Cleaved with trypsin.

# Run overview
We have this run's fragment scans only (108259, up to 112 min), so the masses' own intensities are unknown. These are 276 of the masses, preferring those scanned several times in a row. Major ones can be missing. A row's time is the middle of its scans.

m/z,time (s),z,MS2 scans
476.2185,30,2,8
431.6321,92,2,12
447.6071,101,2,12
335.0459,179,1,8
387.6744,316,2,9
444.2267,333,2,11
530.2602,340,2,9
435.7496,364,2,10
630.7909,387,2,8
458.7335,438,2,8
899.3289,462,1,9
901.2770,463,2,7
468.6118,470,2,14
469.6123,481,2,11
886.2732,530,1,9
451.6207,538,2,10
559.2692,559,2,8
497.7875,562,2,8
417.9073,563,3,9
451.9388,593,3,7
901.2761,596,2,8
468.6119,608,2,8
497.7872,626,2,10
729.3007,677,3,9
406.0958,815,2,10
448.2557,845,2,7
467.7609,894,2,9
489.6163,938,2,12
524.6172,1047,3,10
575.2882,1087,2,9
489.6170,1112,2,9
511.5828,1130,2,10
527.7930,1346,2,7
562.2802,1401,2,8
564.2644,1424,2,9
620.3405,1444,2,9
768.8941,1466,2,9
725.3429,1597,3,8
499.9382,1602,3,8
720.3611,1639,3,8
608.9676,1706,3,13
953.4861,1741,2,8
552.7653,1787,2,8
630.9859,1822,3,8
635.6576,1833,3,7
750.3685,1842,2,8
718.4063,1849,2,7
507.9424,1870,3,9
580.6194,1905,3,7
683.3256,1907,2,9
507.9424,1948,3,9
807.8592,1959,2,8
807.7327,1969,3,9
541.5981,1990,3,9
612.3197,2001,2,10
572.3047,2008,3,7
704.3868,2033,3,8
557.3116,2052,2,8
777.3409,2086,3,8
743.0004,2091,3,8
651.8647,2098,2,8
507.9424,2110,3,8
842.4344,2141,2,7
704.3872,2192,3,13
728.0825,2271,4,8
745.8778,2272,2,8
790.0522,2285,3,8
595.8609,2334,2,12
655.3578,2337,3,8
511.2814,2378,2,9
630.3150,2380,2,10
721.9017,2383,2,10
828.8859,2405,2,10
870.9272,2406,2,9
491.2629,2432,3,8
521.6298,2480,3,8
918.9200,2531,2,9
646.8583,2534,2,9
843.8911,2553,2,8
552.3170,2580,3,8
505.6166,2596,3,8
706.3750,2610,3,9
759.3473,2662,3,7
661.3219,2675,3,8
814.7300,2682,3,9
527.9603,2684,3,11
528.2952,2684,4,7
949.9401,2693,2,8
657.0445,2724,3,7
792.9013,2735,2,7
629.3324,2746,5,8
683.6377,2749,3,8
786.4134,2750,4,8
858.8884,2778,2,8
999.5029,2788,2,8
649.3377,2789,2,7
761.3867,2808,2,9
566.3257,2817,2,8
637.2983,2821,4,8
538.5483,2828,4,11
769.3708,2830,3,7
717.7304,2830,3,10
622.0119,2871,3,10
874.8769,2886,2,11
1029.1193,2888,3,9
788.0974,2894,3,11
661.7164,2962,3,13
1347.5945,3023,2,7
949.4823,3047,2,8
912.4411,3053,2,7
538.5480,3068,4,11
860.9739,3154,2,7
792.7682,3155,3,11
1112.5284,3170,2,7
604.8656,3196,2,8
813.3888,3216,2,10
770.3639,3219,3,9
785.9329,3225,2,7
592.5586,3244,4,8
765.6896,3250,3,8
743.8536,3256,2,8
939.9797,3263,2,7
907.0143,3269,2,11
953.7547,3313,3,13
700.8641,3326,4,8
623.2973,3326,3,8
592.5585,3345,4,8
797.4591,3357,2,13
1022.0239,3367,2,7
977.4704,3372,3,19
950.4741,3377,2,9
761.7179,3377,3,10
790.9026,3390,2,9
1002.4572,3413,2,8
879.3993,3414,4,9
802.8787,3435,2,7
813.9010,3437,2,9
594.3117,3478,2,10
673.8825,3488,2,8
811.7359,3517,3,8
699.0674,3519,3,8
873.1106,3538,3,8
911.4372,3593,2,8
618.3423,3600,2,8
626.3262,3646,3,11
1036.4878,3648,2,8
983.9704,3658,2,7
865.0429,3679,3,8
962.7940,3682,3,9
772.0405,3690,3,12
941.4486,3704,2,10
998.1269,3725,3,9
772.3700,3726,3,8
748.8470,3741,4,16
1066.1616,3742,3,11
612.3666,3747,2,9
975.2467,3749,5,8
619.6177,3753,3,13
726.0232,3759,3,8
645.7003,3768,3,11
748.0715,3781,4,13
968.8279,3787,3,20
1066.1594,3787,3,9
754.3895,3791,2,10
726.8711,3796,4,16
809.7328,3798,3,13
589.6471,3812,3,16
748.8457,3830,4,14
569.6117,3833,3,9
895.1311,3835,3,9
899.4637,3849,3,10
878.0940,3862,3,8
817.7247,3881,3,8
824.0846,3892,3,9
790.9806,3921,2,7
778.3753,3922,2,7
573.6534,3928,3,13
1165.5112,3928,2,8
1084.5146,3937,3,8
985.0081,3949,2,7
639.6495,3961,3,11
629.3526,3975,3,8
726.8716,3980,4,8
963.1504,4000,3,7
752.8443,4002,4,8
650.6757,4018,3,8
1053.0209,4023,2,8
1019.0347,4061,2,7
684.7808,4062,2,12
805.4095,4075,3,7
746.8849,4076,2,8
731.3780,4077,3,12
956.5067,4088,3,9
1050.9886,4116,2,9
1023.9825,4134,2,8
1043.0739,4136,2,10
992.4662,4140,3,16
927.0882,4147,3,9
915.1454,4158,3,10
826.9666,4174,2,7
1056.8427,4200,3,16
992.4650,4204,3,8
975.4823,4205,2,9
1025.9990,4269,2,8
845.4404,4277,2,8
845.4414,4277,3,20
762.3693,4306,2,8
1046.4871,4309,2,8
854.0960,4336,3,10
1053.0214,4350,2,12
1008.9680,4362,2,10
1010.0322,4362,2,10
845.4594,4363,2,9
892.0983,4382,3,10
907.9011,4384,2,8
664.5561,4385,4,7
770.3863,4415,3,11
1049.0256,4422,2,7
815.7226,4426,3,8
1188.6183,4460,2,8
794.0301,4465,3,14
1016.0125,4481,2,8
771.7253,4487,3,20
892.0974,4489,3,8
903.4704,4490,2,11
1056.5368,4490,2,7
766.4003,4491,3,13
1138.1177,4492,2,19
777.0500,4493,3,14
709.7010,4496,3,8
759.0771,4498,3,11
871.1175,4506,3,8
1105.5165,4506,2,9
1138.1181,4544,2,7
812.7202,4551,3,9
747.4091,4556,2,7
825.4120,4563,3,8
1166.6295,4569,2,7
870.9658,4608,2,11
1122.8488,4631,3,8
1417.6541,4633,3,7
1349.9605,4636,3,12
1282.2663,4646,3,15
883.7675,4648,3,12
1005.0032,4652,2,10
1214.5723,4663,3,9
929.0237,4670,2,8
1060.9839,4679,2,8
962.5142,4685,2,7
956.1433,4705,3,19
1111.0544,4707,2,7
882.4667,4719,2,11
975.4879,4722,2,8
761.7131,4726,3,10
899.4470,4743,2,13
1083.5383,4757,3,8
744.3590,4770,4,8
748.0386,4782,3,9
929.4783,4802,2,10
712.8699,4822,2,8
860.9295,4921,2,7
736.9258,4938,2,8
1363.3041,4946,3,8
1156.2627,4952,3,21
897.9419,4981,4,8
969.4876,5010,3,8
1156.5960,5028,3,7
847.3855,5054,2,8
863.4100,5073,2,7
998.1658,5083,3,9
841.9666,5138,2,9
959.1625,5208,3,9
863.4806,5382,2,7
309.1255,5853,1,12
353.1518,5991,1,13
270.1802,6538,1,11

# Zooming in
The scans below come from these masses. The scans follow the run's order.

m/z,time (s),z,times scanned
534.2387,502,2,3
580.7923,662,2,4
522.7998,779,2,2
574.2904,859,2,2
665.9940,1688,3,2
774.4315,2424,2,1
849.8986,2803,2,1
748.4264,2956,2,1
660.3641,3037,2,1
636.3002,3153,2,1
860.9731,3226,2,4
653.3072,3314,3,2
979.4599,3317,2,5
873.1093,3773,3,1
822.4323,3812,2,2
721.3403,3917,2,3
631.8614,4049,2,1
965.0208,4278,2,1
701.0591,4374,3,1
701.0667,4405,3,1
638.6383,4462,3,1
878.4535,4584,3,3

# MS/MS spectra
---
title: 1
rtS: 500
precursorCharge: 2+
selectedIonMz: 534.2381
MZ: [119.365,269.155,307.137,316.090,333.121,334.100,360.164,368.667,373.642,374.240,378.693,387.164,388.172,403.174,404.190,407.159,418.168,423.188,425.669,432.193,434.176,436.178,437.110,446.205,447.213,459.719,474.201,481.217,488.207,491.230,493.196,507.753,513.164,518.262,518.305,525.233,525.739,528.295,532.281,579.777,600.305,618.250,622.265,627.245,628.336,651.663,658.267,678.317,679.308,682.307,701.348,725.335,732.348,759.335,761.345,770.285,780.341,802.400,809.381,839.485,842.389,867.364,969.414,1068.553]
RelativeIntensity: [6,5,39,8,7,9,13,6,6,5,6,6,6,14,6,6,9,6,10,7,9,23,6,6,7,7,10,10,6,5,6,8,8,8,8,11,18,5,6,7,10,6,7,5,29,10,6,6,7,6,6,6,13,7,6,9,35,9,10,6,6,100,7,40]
Matches:
1) TVSNMVEC[Carbamidomethyl]K (prob. 0.30)
2) other (prob. 0.70)
Assigned peaks: 307.137 = y2 | 436.178 = y3 | 780.341 = y6 | 867.364 = y7 | 761.345 = b7 | 418.168 = y3-H2O | 425.669 = y7-NH3++ | 525.233 = precursor-H2O++ | 525.739 = precursor-NH3++ | 333.121 = internal-SNM | 474.201 = internal-NMVE

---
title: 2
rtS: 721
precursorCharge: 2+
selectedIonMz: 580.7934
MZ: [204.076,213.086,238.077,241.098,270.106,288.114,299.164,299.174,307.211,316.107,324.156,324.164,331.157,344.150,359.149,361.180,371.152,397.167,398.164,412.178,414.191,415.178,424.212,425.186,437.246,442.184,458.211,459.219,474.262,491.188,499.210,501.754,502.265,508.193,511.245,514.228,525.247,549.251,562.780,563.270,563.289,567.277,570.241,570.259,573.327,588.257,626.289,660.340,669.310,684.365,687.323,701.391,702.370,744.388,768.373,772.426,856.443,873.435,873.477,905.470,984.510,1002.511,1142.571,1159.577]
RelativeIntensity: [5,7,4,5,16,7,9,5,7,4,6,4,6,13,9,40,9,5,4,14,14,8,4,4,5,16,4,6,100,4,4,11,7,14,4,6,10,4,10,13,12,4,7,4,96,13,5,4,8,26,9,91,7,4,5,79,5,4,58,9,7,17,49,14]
Matches:
1) GTETAQVIADR (prob. 0.99)
Assigned peaks: 361.180 = y3 | 474.262 = y4 | 573.327 = y5 | 701.391 = y6 | 772.426 = y7 | 873.477 = y8 | 437.246 = y8++ | 1002.511 = y9 | 501.754 = y9++ | 288.114 = b3 | 588.257 = b6 | 687.323 = b7 | 344.150 = y3-NH3 | 684.365 = y6-NH3 | 856.443 = y8-NH3 | 984.510 = y9-H2O | 270.106 = b3-H2O | 371.152 = b4-H2O | 442.184 = b5-H2O | 570.259 = b6-H2O | 669.310 = b7-H2O

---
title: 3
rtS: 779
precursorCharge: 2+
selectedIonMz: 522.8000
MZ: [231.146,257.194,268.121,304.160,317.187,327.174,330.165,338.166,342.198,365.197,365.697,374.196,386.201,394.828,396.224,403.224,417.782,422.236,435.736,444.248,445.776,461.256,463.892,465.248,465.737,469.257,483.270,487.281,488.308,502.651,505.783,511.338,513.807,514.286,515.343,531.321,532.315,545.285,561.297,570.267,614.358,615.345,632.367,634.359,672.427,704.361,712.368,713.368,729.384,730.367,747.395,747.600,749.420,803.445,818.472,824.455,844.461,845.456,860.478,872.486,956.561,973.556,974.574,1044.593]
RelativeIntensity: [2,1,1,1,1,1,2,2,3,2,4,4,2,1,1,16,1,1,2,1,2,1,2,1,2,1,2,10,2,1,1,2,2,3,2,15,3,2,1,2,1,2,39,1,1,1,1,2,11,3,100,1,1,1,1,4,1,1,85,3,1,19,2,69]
Matches:
1) ALIDTKVER (prob. 0.99)
Assigned peaks: 304.160 = y2 | 403.224 = y3 | 531.321 = y4 | 632.367 = y5 | 747.395 = y6 | 374.196 = y6++ | 860.478 = y7 | 973.556 = y8 | 487.281 = y8++ | 514.286 = b5 | 386.201 = y3-NH3 | 614.358 = y5-H2O | 615.345 = y5-NH3 | 729.384 = y6-H2O | 730.367 = y6-NH3 | 365.197 = y6-H2O++ | 422.236 = y7-NH3++ | 513.807 = precursor-H2O++ | 1044.593 = precursor | 330.165 = internal-IDT | 342.198 = internal-LID

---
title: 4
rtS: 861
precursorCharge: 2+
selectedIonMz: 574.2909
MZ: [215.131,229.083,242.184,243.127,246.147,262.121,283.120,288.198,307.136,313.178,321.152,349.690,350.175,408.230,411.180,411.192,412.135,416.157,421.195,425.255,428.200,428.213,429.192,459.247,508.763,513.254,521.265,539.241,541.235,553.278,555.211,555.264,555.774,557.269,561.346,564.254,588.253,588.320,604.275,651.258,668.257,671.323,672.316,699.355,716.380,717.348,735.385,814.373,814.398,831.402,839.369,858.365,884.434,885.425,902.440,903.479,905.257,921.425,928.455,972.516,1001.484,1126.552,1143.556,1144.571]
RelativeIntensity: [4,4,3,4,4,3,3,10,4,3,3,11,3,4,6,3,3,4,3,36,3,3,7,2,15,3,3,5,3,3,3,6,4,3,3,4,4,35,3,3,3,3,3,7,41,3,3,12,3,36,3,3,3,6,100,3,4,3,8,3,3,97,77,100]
Matches:
1) EIADQYHIR via the M+3 peak (prob. 0.99)
Assigned peaks: 288.198 = y2 | 425.255 = y3 | 588.320 = y4 | 716.380 = y5 | 831.402 = y6 | 902.440 = y7 | 243.127 = b2 | 429.192 = b4 | 408.230 = y3-NH3 | 699.355 = y5-NH3 | 350.175 = y5-NH3++ | 814.373 = y6-NH3 | 884.434 = y7-H2O | 885.425 = y7-NH3 | 411.192 = b4-H2O | 539.241 = b5-H2O | 839.369 = b7-H2O | 1144.571 = precursor

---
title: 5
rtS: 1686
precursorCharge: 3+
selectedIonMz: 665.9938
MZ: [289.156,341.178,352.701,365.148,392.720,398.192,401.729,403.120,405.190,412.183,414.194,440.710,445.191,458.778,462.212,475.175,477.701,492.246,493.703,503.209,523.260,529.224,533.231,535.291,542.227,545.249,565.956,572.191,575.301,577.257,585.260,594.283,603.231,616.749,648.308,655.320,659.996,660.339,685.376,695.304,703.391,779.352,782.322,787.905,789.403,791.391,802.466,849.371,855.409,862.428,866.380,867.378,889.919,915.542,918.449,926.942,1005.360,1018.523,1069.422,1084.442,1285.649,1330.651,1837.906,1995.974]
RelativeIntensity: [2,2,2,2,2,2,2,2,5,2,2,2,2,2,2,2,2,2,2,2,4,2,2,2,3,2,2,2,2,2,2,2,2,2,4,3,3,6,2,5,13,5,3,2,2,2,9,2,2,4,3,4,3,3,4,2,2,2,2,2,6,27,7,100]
Matches:
1) SAKEESFSIVEQAKDEAK (prob. 0.90)
Assigned peaks: 462.212 = y4 | 789.403 = y7 | 918.449 = y8 | 855.409 = y15++ | 1837.906 = y16 | 545.249 = b5 | 779.352 = b7 | 866.380 = b8 | 889.919 = b16++ | 445.191 = y4-NH3 | 659.996 = precursor-H2O+++ | 1995.974 = precursor

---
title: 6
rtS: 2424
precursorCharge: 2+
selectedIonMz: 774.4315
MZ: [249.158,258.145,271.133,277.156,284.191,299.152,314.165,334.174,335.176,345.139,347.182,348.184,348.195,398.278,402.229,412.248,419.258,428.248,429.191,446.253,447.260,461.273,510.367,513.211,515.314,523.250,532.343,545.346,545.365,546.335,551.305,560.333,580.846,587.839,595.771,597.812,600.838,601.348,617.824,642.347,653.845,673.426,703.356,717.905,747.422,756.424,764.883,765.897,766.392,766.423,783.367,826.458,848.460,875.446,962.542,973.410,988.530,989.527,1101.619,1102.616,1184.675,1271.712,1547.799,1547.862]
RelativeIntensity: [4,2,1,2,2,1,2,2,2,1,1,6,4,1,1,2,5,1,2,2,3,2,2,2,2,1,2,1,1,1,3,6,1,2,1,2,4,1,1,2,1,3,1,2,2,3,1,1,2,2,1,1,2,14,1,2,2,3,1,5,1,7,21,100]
Matches:
1) LYAVLLGKEDVAEK (prob. 0.99)
Assigned peaks: 446.253 = y4 | 875.446 = y8 | 988.530 = y9 | 1101.619 = y10 | 551.305 = y10++ | 600.838 = y11++ | 1271.712 = y12 | 717.905 = y13++ | 277.156 = b2 | 348.195 = b3 | 447.260 = b4 | 673.426 = b6 | 1102.616 = b10 | 601.348 = b11++ | 258.145 = y2-H2O | 428.248 = y4-H2O | 1184.675 = b11-NH3 | 249.158 = a2 | 1547.862 = precursor | 334.174 = internal-YAV

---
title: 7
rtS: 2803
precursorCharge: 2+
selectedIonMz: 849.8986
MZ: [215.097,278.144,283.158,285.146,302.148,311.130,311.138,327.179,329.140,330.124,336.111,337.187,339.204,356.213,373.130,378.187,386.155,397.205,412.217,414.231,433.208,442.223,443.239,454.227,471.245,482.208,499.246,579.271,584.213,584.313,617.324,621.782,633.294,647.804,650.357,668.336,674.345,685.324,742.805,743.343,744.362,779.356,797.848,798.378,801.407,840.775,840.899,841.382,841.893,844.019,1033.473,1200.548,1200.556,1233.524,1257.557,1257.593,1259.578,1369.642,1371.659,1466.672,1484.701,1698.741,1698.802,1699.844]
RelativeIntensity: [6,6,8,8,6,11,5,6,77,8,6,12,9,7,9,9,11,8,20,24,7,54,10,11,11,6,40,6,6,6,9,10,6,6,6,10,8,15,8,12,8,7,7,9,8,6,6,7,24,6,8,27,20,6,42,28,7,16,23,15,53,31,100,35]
Matches:
1) DVNIGPAENDGPELMK (prob. 0.90)
Assigned peaks: 617.324 = y5 | 674.345 = y6 | 1200.556 = y11 | 1257.593 = y12 | 1484.701 = y14 | 215.097 = b2 | 329.140 = b3 | 442.223 = b4 | 499.246 = b5 | 1466.672 = y14-H2O | 311.138 = b3-H2O | 579.271 = b6-NH3 | 779.356 = b8-NH3 | 414.231 = a4 | 840.899 = precursor-H2O++ | 841.382 = precursor-NH3++ | 397.205 = internal-GPEL

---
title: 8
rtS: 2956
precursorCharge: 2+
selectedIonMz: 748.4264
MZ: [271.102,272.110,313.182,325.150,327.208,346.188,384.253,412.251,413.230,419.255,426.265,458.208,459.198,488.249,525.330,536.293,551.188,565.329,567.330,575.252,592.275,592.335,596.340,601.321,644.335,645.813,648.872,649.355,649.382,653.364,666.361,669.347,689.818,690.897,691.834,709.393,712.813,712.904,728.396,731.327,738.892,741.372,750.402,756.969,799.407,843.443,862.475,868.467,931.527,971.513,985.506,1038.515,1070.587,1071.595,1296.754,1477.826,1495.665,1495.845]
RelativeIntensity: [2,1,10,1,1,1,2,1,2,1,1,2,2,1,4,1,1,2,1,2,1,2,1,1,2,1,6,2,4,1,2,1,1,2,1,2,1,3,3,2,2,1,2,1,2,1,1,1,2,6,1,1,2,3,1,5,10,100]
Matches:
1) AQIIVDKYFLTGK (prob. 0.99)
Assigned peaks: 565.329 = y5 | 728.396 = y6 | 971.513 = y8 | 1070.587 = y9 | 592.335 = y10++ | 1296.754 = y11 | 648.872 = y11++ | 712.904 = y12++ | 313.182 = b3 | 426.265 = b4 | 525.330 = b5 | 931.527 = b8 | 596.340 = b10++ | 666.361 = b12-H2O++ | 1495.845 = precursor

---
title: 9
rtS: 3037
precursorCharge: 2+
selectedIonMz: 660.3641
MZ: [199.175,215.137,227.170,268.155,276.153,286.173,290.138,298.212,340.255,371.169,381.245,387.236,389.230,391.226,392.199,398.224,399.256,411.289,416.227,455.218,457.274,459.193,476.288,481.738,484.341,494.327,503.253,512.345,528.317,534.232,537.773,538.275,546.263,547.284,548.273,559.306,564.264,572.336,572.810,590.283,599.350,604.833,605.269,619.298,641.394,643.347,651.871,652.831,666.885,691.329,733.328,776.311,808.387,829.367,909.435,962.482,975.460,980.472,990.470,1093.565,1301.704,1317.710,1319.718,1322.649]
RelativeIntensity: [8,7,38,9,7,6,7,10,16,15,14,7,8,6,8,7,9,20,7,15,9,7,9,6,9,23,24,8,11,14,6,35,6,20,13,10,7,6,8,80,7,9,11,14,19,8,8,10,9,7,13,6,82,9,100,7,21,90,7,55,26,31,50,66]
Matches:
1) IIIATFASNVDR (prob. 0.99)
Assigned peaks: 290.138 = y2 | 503.253 = y4 | 590.283 = y5 | 808.387 = y7 | 909.435 = y8 | 455.218 = y8++ | 980.472 = y9 | 1093.565 = y10 | 547.284 = y10++ | 227.170 = b2 | 340.255 = b3 | 411.289 = b4 | 512.345 = b5 | 962.482 = y9-H2O | 481.738 = y9-H2O++ | 538.275 = y10-H2O++ | 494.327 = b5-H2O | 641.394 = b6-H2O | 199.175 = a2 | 1319.718 = precursor | 286.173 = internal-IAT | 298.212 = internal-IIA | 399.256 = internal-IIAT

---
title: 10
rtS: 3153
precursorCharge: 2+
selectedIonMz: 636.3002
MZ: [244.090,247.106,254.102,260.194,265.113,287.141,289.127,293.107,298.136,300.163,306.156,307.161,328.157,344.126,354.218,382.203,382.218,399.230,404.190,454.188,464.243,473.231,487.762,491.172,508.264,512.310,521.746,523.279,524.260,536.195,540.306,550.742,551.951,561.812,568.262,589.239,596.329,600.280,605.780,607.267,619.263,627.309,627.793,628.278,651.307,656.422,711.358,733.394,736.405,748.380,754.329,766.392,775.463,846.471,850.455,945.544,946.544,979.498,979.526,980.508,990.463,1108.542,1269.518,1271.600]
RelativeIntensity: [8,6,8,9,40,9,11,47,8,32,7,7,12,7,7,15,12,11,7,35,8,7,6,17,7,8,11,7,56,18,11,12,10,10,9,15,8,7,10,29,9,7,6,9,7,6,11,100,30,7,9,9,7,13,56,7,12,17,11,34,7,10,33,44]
Matches:
1) YEENVIAFMR (prob. 0.99)
Assigned peaks: 306.156 = y2 | 524.260 = y4 | 736.405 = y6 | 850.455 = y7 | 979.498 = y8 | 1108.542 = y9 | 293.107 = b2 | 536.195 = b4 | 289.127 = y2-NH3 | 265.113 = a2 | 627.309 = precursor-H2O++ | 627.793 = precursor-NH3++ | 1271.600 = precursor

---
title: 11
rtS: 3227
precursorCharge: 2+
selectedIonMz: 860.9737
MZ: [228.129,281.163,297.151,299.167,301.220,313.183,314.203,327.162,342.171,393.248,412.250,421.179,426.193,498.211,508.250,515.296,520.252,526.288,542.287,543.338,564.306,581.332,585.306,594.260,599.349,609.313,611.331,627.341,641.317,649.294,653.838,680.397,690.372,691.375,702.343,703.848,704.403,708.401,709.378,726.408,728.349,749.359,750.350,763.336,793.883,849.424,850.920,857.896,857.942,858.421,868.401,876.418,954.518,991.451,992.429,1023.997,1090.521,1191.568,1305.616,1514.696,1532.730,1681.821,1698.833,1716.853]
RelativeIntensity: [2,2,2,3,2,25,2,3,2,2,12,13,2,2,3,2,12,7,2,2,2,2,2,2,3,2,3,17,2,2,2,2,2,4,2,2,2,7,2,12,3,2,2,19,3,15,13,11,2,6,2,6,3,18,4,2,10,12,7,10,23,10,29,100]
Matches: unknown

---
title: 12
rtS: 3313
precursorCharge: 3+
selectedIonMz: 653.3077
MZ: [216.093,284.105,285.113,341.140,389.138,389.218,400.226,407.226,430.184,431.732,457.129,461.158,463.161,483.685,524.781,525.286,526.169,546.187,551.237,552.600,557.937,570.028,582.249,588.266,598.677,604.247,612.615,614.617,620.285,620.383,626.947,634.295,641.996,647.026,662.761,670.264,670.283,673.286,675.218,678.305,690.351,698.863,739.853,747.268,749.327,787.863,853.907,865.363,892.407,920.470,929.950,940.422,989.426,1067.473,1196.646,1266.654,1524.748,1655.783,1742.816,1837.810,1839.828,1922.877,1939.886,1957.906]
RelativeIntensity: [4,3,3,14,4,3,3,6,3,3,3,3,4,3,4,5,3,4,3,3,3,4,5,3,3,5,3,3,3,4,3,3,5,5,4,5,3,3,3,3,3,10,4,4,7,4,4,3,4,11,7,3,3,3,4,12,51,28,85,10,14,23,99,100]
Matches:
1) TNSMEEAFKDADIVYPK (prob. 0.99)
Assigned peaks: 407.226 = y3 | 920.470 = y8 | 524.781 = y9++ | 1266.654 = y11 | 1524.748 = y13 | 1655.783 = y14 | 552.600 = y14+++ | 1742.816 = y15 | 216.093 = b2 | 670.283 = b12++ | 389.218 = y3-H2O | 1839.828 = y16-NH3 | 285.113 = b3-H2O | 546.187 = b5-NH3 | 675.218 = b6-NH3 | 604.247 = b11-NH3++ | 1957.906 = precursor | 525.286 = y9++ isotope

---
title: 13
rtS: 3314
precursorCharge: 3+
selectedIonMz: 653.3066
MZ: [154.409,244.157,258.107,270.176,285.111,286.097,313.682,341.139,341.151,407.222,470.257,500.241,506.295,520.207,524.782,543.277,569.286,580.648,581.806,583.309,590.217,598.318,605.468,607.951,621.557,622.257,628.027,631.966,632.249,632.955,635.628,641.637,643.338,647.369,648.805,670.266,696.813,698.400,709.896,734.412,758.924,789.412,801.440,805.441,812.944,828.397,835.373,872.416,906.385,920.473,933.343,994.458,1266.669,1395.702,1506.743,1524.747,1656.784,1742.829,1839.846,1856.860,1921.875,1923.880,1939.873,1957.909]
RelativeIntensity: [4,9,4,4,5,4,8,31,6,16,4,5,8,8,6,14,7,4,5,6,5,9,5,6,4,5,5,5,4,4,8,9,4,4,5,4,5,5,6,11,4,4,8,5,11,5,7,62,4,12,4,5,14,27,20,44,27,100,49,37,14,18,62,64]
Same precursor as scan 12 and at about the same time. The peaks in common include that scan's y3, y8, y9++, y11, y13 and y15.
Matches:
1) TNSMEEAFKDADIVYPK (prob. 0.99)
Assigned peaks: 407.222 = y3 | 506.295 = y4 | 734.412 = y6 | 805.441 = y7 | 920.473 = y8 | 524.782 = y9++ | 598.318 = y10++ | 1266.669 = y11 | 1395.702 = y12 | 1524.747 = y13 | 828.397 = y14++ | 1742.829 = y15 | 1856.860 = y16 | 670.266 = b12++ | 1506.743 = y13-H2O | 1839.846 = y16-NH3 | 286.097 = b3-NH3 | 1957.909 = precursor

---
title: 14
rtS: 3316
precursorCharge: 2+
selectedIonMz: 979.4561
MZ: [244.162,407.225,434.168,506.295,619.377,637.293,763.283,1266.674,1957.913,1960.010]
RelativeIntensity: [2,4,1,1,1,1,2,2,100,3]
Same neutral mass as scan 13, in a different charge state and at about the same time. Shared peaks include that scan's y3, y4 and y11.
Matches:
1) TNSMEEAFKDADIVYPK (prob. 0.90)
Assigned peaks: 244.162 = y2 | 407.225 = y3 | 506.295 = y4 | 619.377 = y5 | 1266.674 = y11 | 434.168 = b4 | 763.283 = b7 | 1957.913 = precursor

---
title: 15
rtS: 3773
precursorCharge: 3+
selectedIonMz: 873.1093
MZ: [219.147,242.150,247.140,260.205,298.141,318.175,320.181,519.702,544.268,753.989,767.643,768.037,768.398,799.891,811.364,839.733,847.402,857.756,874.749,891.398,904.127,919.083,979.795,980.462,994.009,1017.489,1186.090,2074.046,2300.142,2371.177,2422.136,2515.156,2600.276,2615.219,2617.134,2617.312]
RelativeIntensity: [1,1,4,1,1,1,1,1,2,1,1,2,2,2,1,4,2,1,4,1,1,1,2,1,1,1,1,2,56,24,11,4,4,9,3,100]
Matches:
1) FVAPESGLNDNLNGVERPVSFDIK (prob. 0.60)
2) other (prob. 0.40)
Assigned peaks: 994.009 = y18++ | 2074.046 = y19 | 2300.142 = y21 | 2371.177 = y22 | 1186.090 = y22++ | 247.140 = b2 | 318.175 = b3 | 544.268 = b5 | 219.147 = a2 | 2617.312 = precursor

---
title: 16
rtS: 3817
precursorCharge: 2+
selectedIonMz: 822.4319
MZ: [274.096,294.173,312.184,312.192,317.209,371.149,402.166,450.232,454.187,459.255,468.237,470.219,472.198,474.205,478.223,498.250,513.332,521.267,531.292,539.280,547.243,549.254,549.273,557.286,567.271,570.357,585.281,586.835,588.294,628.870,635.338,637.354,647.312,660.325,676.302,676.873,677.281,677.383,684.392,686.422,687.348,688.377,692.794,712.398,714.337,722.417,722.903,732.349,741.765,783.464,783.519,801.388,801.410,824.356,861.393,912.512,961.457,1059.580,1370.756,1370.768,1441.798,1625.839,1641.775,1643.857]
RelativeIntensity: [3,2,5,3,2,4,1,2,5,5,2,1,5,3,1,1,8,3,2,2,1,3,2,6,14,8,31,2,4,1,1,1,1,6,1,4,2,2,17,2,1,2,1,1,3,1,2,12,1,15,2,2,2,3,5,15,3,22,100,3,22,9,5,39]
Matches: unidentified

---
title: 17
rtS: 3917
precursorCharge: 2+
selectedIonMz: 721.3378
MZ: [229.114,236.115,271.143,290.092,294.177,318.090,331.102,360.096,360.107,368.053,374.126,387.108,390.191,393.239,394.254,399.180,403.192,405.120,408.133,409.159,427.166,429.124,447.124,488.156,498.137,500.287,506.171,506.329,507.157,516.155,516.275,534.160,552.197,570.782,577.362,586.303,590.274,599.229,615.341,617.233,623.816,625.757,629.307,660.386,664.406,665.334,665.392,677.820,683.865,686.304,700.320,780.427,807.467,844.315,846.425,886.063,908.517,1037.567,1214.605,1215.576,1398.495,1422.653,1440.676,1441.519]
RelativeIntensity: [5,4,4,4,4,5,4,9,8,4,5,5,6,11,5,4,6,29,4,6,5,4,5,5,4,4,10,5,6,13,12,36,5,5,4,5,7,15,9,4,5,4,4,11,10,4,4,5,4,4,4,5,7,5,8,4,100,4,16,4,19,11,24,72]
Matches: not identified

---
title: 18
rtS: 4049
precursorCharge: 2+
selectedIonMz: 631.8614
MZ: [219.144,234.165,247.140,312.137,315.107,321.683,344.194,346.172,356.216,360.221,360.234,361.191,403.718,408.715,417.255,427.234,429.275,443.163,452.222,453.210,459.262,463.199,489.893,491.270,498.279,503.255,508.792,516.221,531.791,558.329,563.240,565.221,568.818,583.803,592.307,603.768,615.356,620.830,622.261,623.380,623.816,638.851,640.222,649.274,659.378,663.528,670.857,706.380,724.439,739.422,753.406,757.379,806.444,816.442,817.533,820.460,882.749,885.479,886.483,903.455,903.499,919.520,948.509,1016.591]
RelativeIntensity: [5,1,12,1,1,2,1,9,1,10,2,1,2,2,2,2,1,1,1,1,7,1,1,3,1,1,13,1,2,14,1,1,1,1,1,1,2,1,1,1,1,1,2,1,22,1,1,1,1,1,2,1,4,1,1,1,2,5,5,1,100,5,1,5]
Matches:
1) VFIPFTVGGGIR (prob. 0.99)
Assigned peaks: 459.262 = y5 | 558.329 = y6 | 659.378 = y7 | 806.444 = y8 | 403.718 = y8++ | 903.499 = y9 | 1016.591 = y10 | 508.792 = y10++ | 247.140 = b2 | 360.221 = b3 | 321.683 = y7-NH3++ | 885.479 = y9-H2O | 886.483 = y9-NH3 | 219.144 = a2 | 346.172 = internal-PFT

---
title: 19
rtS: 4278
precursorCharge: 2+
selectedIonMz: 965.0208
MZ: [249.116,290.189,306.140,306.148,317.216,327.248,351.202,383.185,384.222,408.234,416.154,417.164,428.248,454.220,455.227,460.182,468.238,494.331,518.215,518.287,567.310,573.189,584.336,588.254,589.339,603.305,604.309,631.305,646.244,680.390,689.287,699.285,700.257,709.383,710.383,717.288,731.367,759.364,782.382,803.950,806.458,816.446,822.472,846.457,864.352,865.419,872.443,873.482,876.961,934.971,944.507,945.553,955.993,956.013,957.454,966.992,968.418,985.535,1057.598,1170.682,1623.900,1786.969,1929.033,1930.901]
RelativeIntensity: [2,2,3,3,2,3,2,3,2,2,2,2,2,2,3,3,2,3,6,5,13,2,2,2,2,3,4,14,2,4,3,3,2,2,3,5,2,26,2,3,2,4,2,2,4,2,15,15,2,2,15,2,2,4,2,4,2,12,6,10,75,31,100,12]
Matches:
1) AAYPDLQIIAGNIATGAAAK (prob. 0.99)
Assigned peaks: 518.287 = y6 | 589.339 = y7 | 816.446 = y9 | 873.482 = y10 | 944.507 = y11 | 1057.598 = y12 | 1170.682 = y13 | 1623.900 = y17 | 1786.969 = y18 | 306.148 = b3 | 518.215 = b5 | 631.305 = b6 | 759.364 = b7 | 872.443 = b8 | 985.535 = b9 | 803.950 = y17-NH3++ | 731.367 = a7 | 956.013 = precursor-H2O++ | 1929.033 = precursor | 567.310 = internal-PDLQI | 680.390 = internal-PDLQII

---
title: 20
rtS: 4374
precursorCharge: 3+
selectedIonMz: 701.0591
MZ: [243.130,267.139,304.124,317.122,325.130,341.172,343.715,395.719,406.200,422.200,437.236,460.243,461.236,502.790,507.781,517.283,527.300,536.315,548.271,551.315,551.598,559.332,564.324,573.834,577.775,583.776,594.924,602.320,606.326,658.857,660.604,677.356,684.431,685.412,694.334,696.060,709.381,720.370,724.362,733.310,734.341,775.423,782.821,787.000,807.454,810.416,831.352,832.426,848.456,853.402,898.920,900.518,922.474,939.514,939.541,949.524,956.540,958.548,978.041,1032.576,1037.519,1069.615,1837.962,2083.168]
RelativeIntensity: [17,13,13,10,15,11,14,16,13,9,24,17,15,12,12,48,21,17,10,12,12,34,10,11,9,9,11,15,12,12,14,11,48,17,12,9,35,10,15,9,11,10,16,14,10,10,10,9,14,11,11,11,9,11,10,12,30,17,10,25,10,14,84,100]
Matches:
1) GKIYGSALELIGNTPLVEVK (prob. 0.99)
Assigned peaks: 684.431 = y6 | 956.540 = y9 | 1069.615 = y10 | 958.548 = y18++ | 606.326 = b6 | 677.356 = b7 | 395.719 = b8++ | 460.243 = b9++ | 1032.576 = b10 | 658.857 = b13++ | 709.381 = b14++ | 978.041 = b19++ | 939.514 = y9-NH3 | 949.524 = y18-H2O++ | 507.781 = b10-H2O++ | 564.324 = b11-H2O++ | 1837.962 = b18-H2O

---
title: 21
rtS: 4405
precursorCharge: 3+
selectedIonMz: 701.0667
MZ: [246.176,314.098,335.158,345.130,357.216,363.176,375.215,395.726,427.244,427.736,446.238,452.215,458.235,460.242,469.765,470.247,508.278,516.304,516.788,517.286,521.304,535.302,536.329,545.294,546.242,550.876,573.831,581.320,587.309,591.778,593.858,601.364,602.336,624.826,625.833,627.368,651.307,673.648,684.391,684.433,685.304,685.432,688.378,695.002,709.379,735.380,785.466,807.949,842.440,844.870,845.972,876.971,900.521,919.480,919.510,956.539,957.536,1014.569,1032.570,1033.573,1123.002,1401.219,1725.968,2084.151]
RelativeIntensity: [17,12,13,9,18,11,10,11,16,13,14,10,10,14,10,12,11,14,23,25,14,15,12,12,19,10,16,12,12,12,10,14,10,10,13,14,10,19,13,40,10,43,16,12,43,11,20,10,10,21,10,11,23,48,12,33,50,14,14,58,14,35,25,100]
The same precursor as scan 20. The peaks in common include scan 20's b8++, b9++, b10, b14++, y6 and y9.
Matches:
1) GKIYGSALELIGNTPLVEVK (prob. 0.90)
Assigned peaks: 684.433 = y6 | 785.466 = y7 | 956.539 = y9 | 395.726 = b8++ | 919.480 = b9 | 460.242 = b9++ | 1032.570 = b10 | 516.788 = b10++ | 709.379 = b14++ | 357.216 = y3-H2O | 469.765 = y9-H2O++ | 1014.569 = b10-H2O | 508.278 = b10-NH3++ | 919.510 = b18-H2O++ | 517.286 = b10++ isotope

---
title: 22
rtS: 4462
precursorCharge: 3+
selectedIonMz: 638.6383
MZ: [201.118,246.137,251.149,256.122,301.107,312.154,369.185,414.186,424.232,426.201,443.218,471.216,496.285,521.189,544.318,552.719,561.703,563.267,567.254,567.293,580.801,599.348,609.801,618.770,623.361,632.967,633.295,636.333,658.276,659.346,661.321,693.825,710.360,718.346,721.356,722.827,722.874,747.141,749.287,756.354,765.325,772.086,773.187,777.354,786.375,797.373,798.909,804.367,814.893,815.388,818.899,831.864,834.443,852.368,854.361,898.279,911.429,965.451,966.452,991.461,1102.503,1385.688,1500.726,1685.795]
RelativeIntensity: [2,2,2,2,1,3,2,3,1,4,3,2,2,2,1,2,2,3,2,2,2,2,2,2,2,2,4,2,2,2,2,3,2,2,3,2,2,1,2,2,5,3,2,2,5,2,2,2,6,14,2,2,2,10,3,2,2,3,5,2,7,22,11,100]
Matches:
1) DLGGADGLLHISEMSWGR (prob. 0.99)
Assigned peaks: 765.325 = y6 | 852.368 = y7 | 965.451 = y8 | 1102.503 = y9 | 1385.688 = y12 | 1500.726 = y13 | 786.375 = y14++ | 814.893 = y15++ | 1685.795 = y16 | 201.118 = a2 | 632.967 = precursor-NH3+++ | 251.149 = internal-LH

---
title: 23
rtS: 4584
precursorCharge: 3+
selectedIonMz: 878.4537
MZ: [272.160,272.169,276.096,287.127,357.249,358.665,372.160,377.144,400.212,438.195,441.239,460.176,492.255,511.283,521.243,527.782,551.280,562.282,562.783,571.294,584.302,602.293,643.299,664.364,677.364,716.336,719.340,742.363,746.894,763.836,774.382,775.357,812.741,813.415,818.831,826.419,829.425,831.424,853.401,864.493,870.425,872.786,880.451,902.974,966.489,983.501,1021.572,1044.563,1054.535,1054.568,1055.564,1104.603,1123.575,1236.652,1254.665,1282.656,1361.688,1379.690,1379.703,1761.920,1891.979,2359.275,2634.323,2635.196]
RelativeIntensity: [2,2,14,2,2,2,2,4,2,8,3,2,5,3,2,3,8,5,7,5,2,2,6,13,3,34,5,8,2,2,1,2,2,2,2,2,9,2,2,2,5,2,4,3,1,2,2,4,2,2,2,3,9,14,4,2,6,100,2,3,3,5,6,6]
Matches:
1) SAQLGDAVQLASLPPAGDILPNKTPC[Carbamidomethyl] (prob. 0.90)
Assigned peaks: 276.096 = y2 | 377.144 = y3 | 716.336 = y6 | 358.665 = y6++ | 829.425 = y7 | 1282.656 = y12 | 1379.703 = y13 | 746.894 = y14++ | 1891.979 = y18 | 400.212 = b4 | 643.299 = b7 | 742.363 = b8 | 870.425 = b9 | 983.501 = b10 | 1054.568 = b11 | 1254.665 = b13 | 584.302 = y11-H2O++ | 1361.688 = y13-H2O | 853.401 = b9-NH3 | 966.489 = b10-NH3 | 1123.575 = b12-H2O | 1236.652 = b13-H2O | 872.786 = precursor-NH3+++ | 272.160 = internal-LAS | 438.195 = internal-PPAGD | 441.239 = internal-PNKT | 551.280 = internal-PPAGDI | 1055.564 = b11 isotope

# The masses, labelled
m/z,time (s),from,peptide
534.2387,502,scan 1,TVSNMVEC[Carbamidomethyl]K (only a guess)
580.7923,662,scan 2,GTETAQVIADR
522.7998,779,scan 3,ALIDTKVER
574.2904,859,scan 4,EIADQYHIR via the M+3 peak
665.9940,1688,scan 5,SAKEESFSIVEQAKDEAK
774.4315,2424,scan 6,LYAVLLGKEDVAEK
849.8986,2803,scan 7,DVNIGPAENDGPELMK
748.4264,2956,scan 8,AQIIVDKYFLTGK
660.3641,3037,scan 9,IIIATFASNVDR
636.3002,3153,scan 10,YEENVIAFMR
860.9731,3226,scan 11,not assigned
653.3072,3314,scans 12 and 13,TNSMEEAFKDADIVYPK
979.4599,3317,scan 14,TNSMEEAFKDADIVYPK
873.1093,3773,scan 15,FVAPESGLNDNLNGVERPVSFDIK (uncertain)
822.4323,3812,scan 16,not assigned
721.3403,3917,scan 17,not assigned
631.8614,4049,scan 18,VFIPFTVGGGIR
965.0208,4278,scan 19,AAYPDLQIIAGNIATGAAAK
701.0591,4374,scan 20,GKIYGSALELIGNTPLVEVK
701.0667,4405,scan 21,GKIYGSALELIGNTPLVEVK
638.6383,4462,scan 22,DLGGADGLLHISEMSWGR
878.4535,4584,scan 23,SAQLGDAVQLASLPPAGDILPNKTPC[Carbamidomethyl]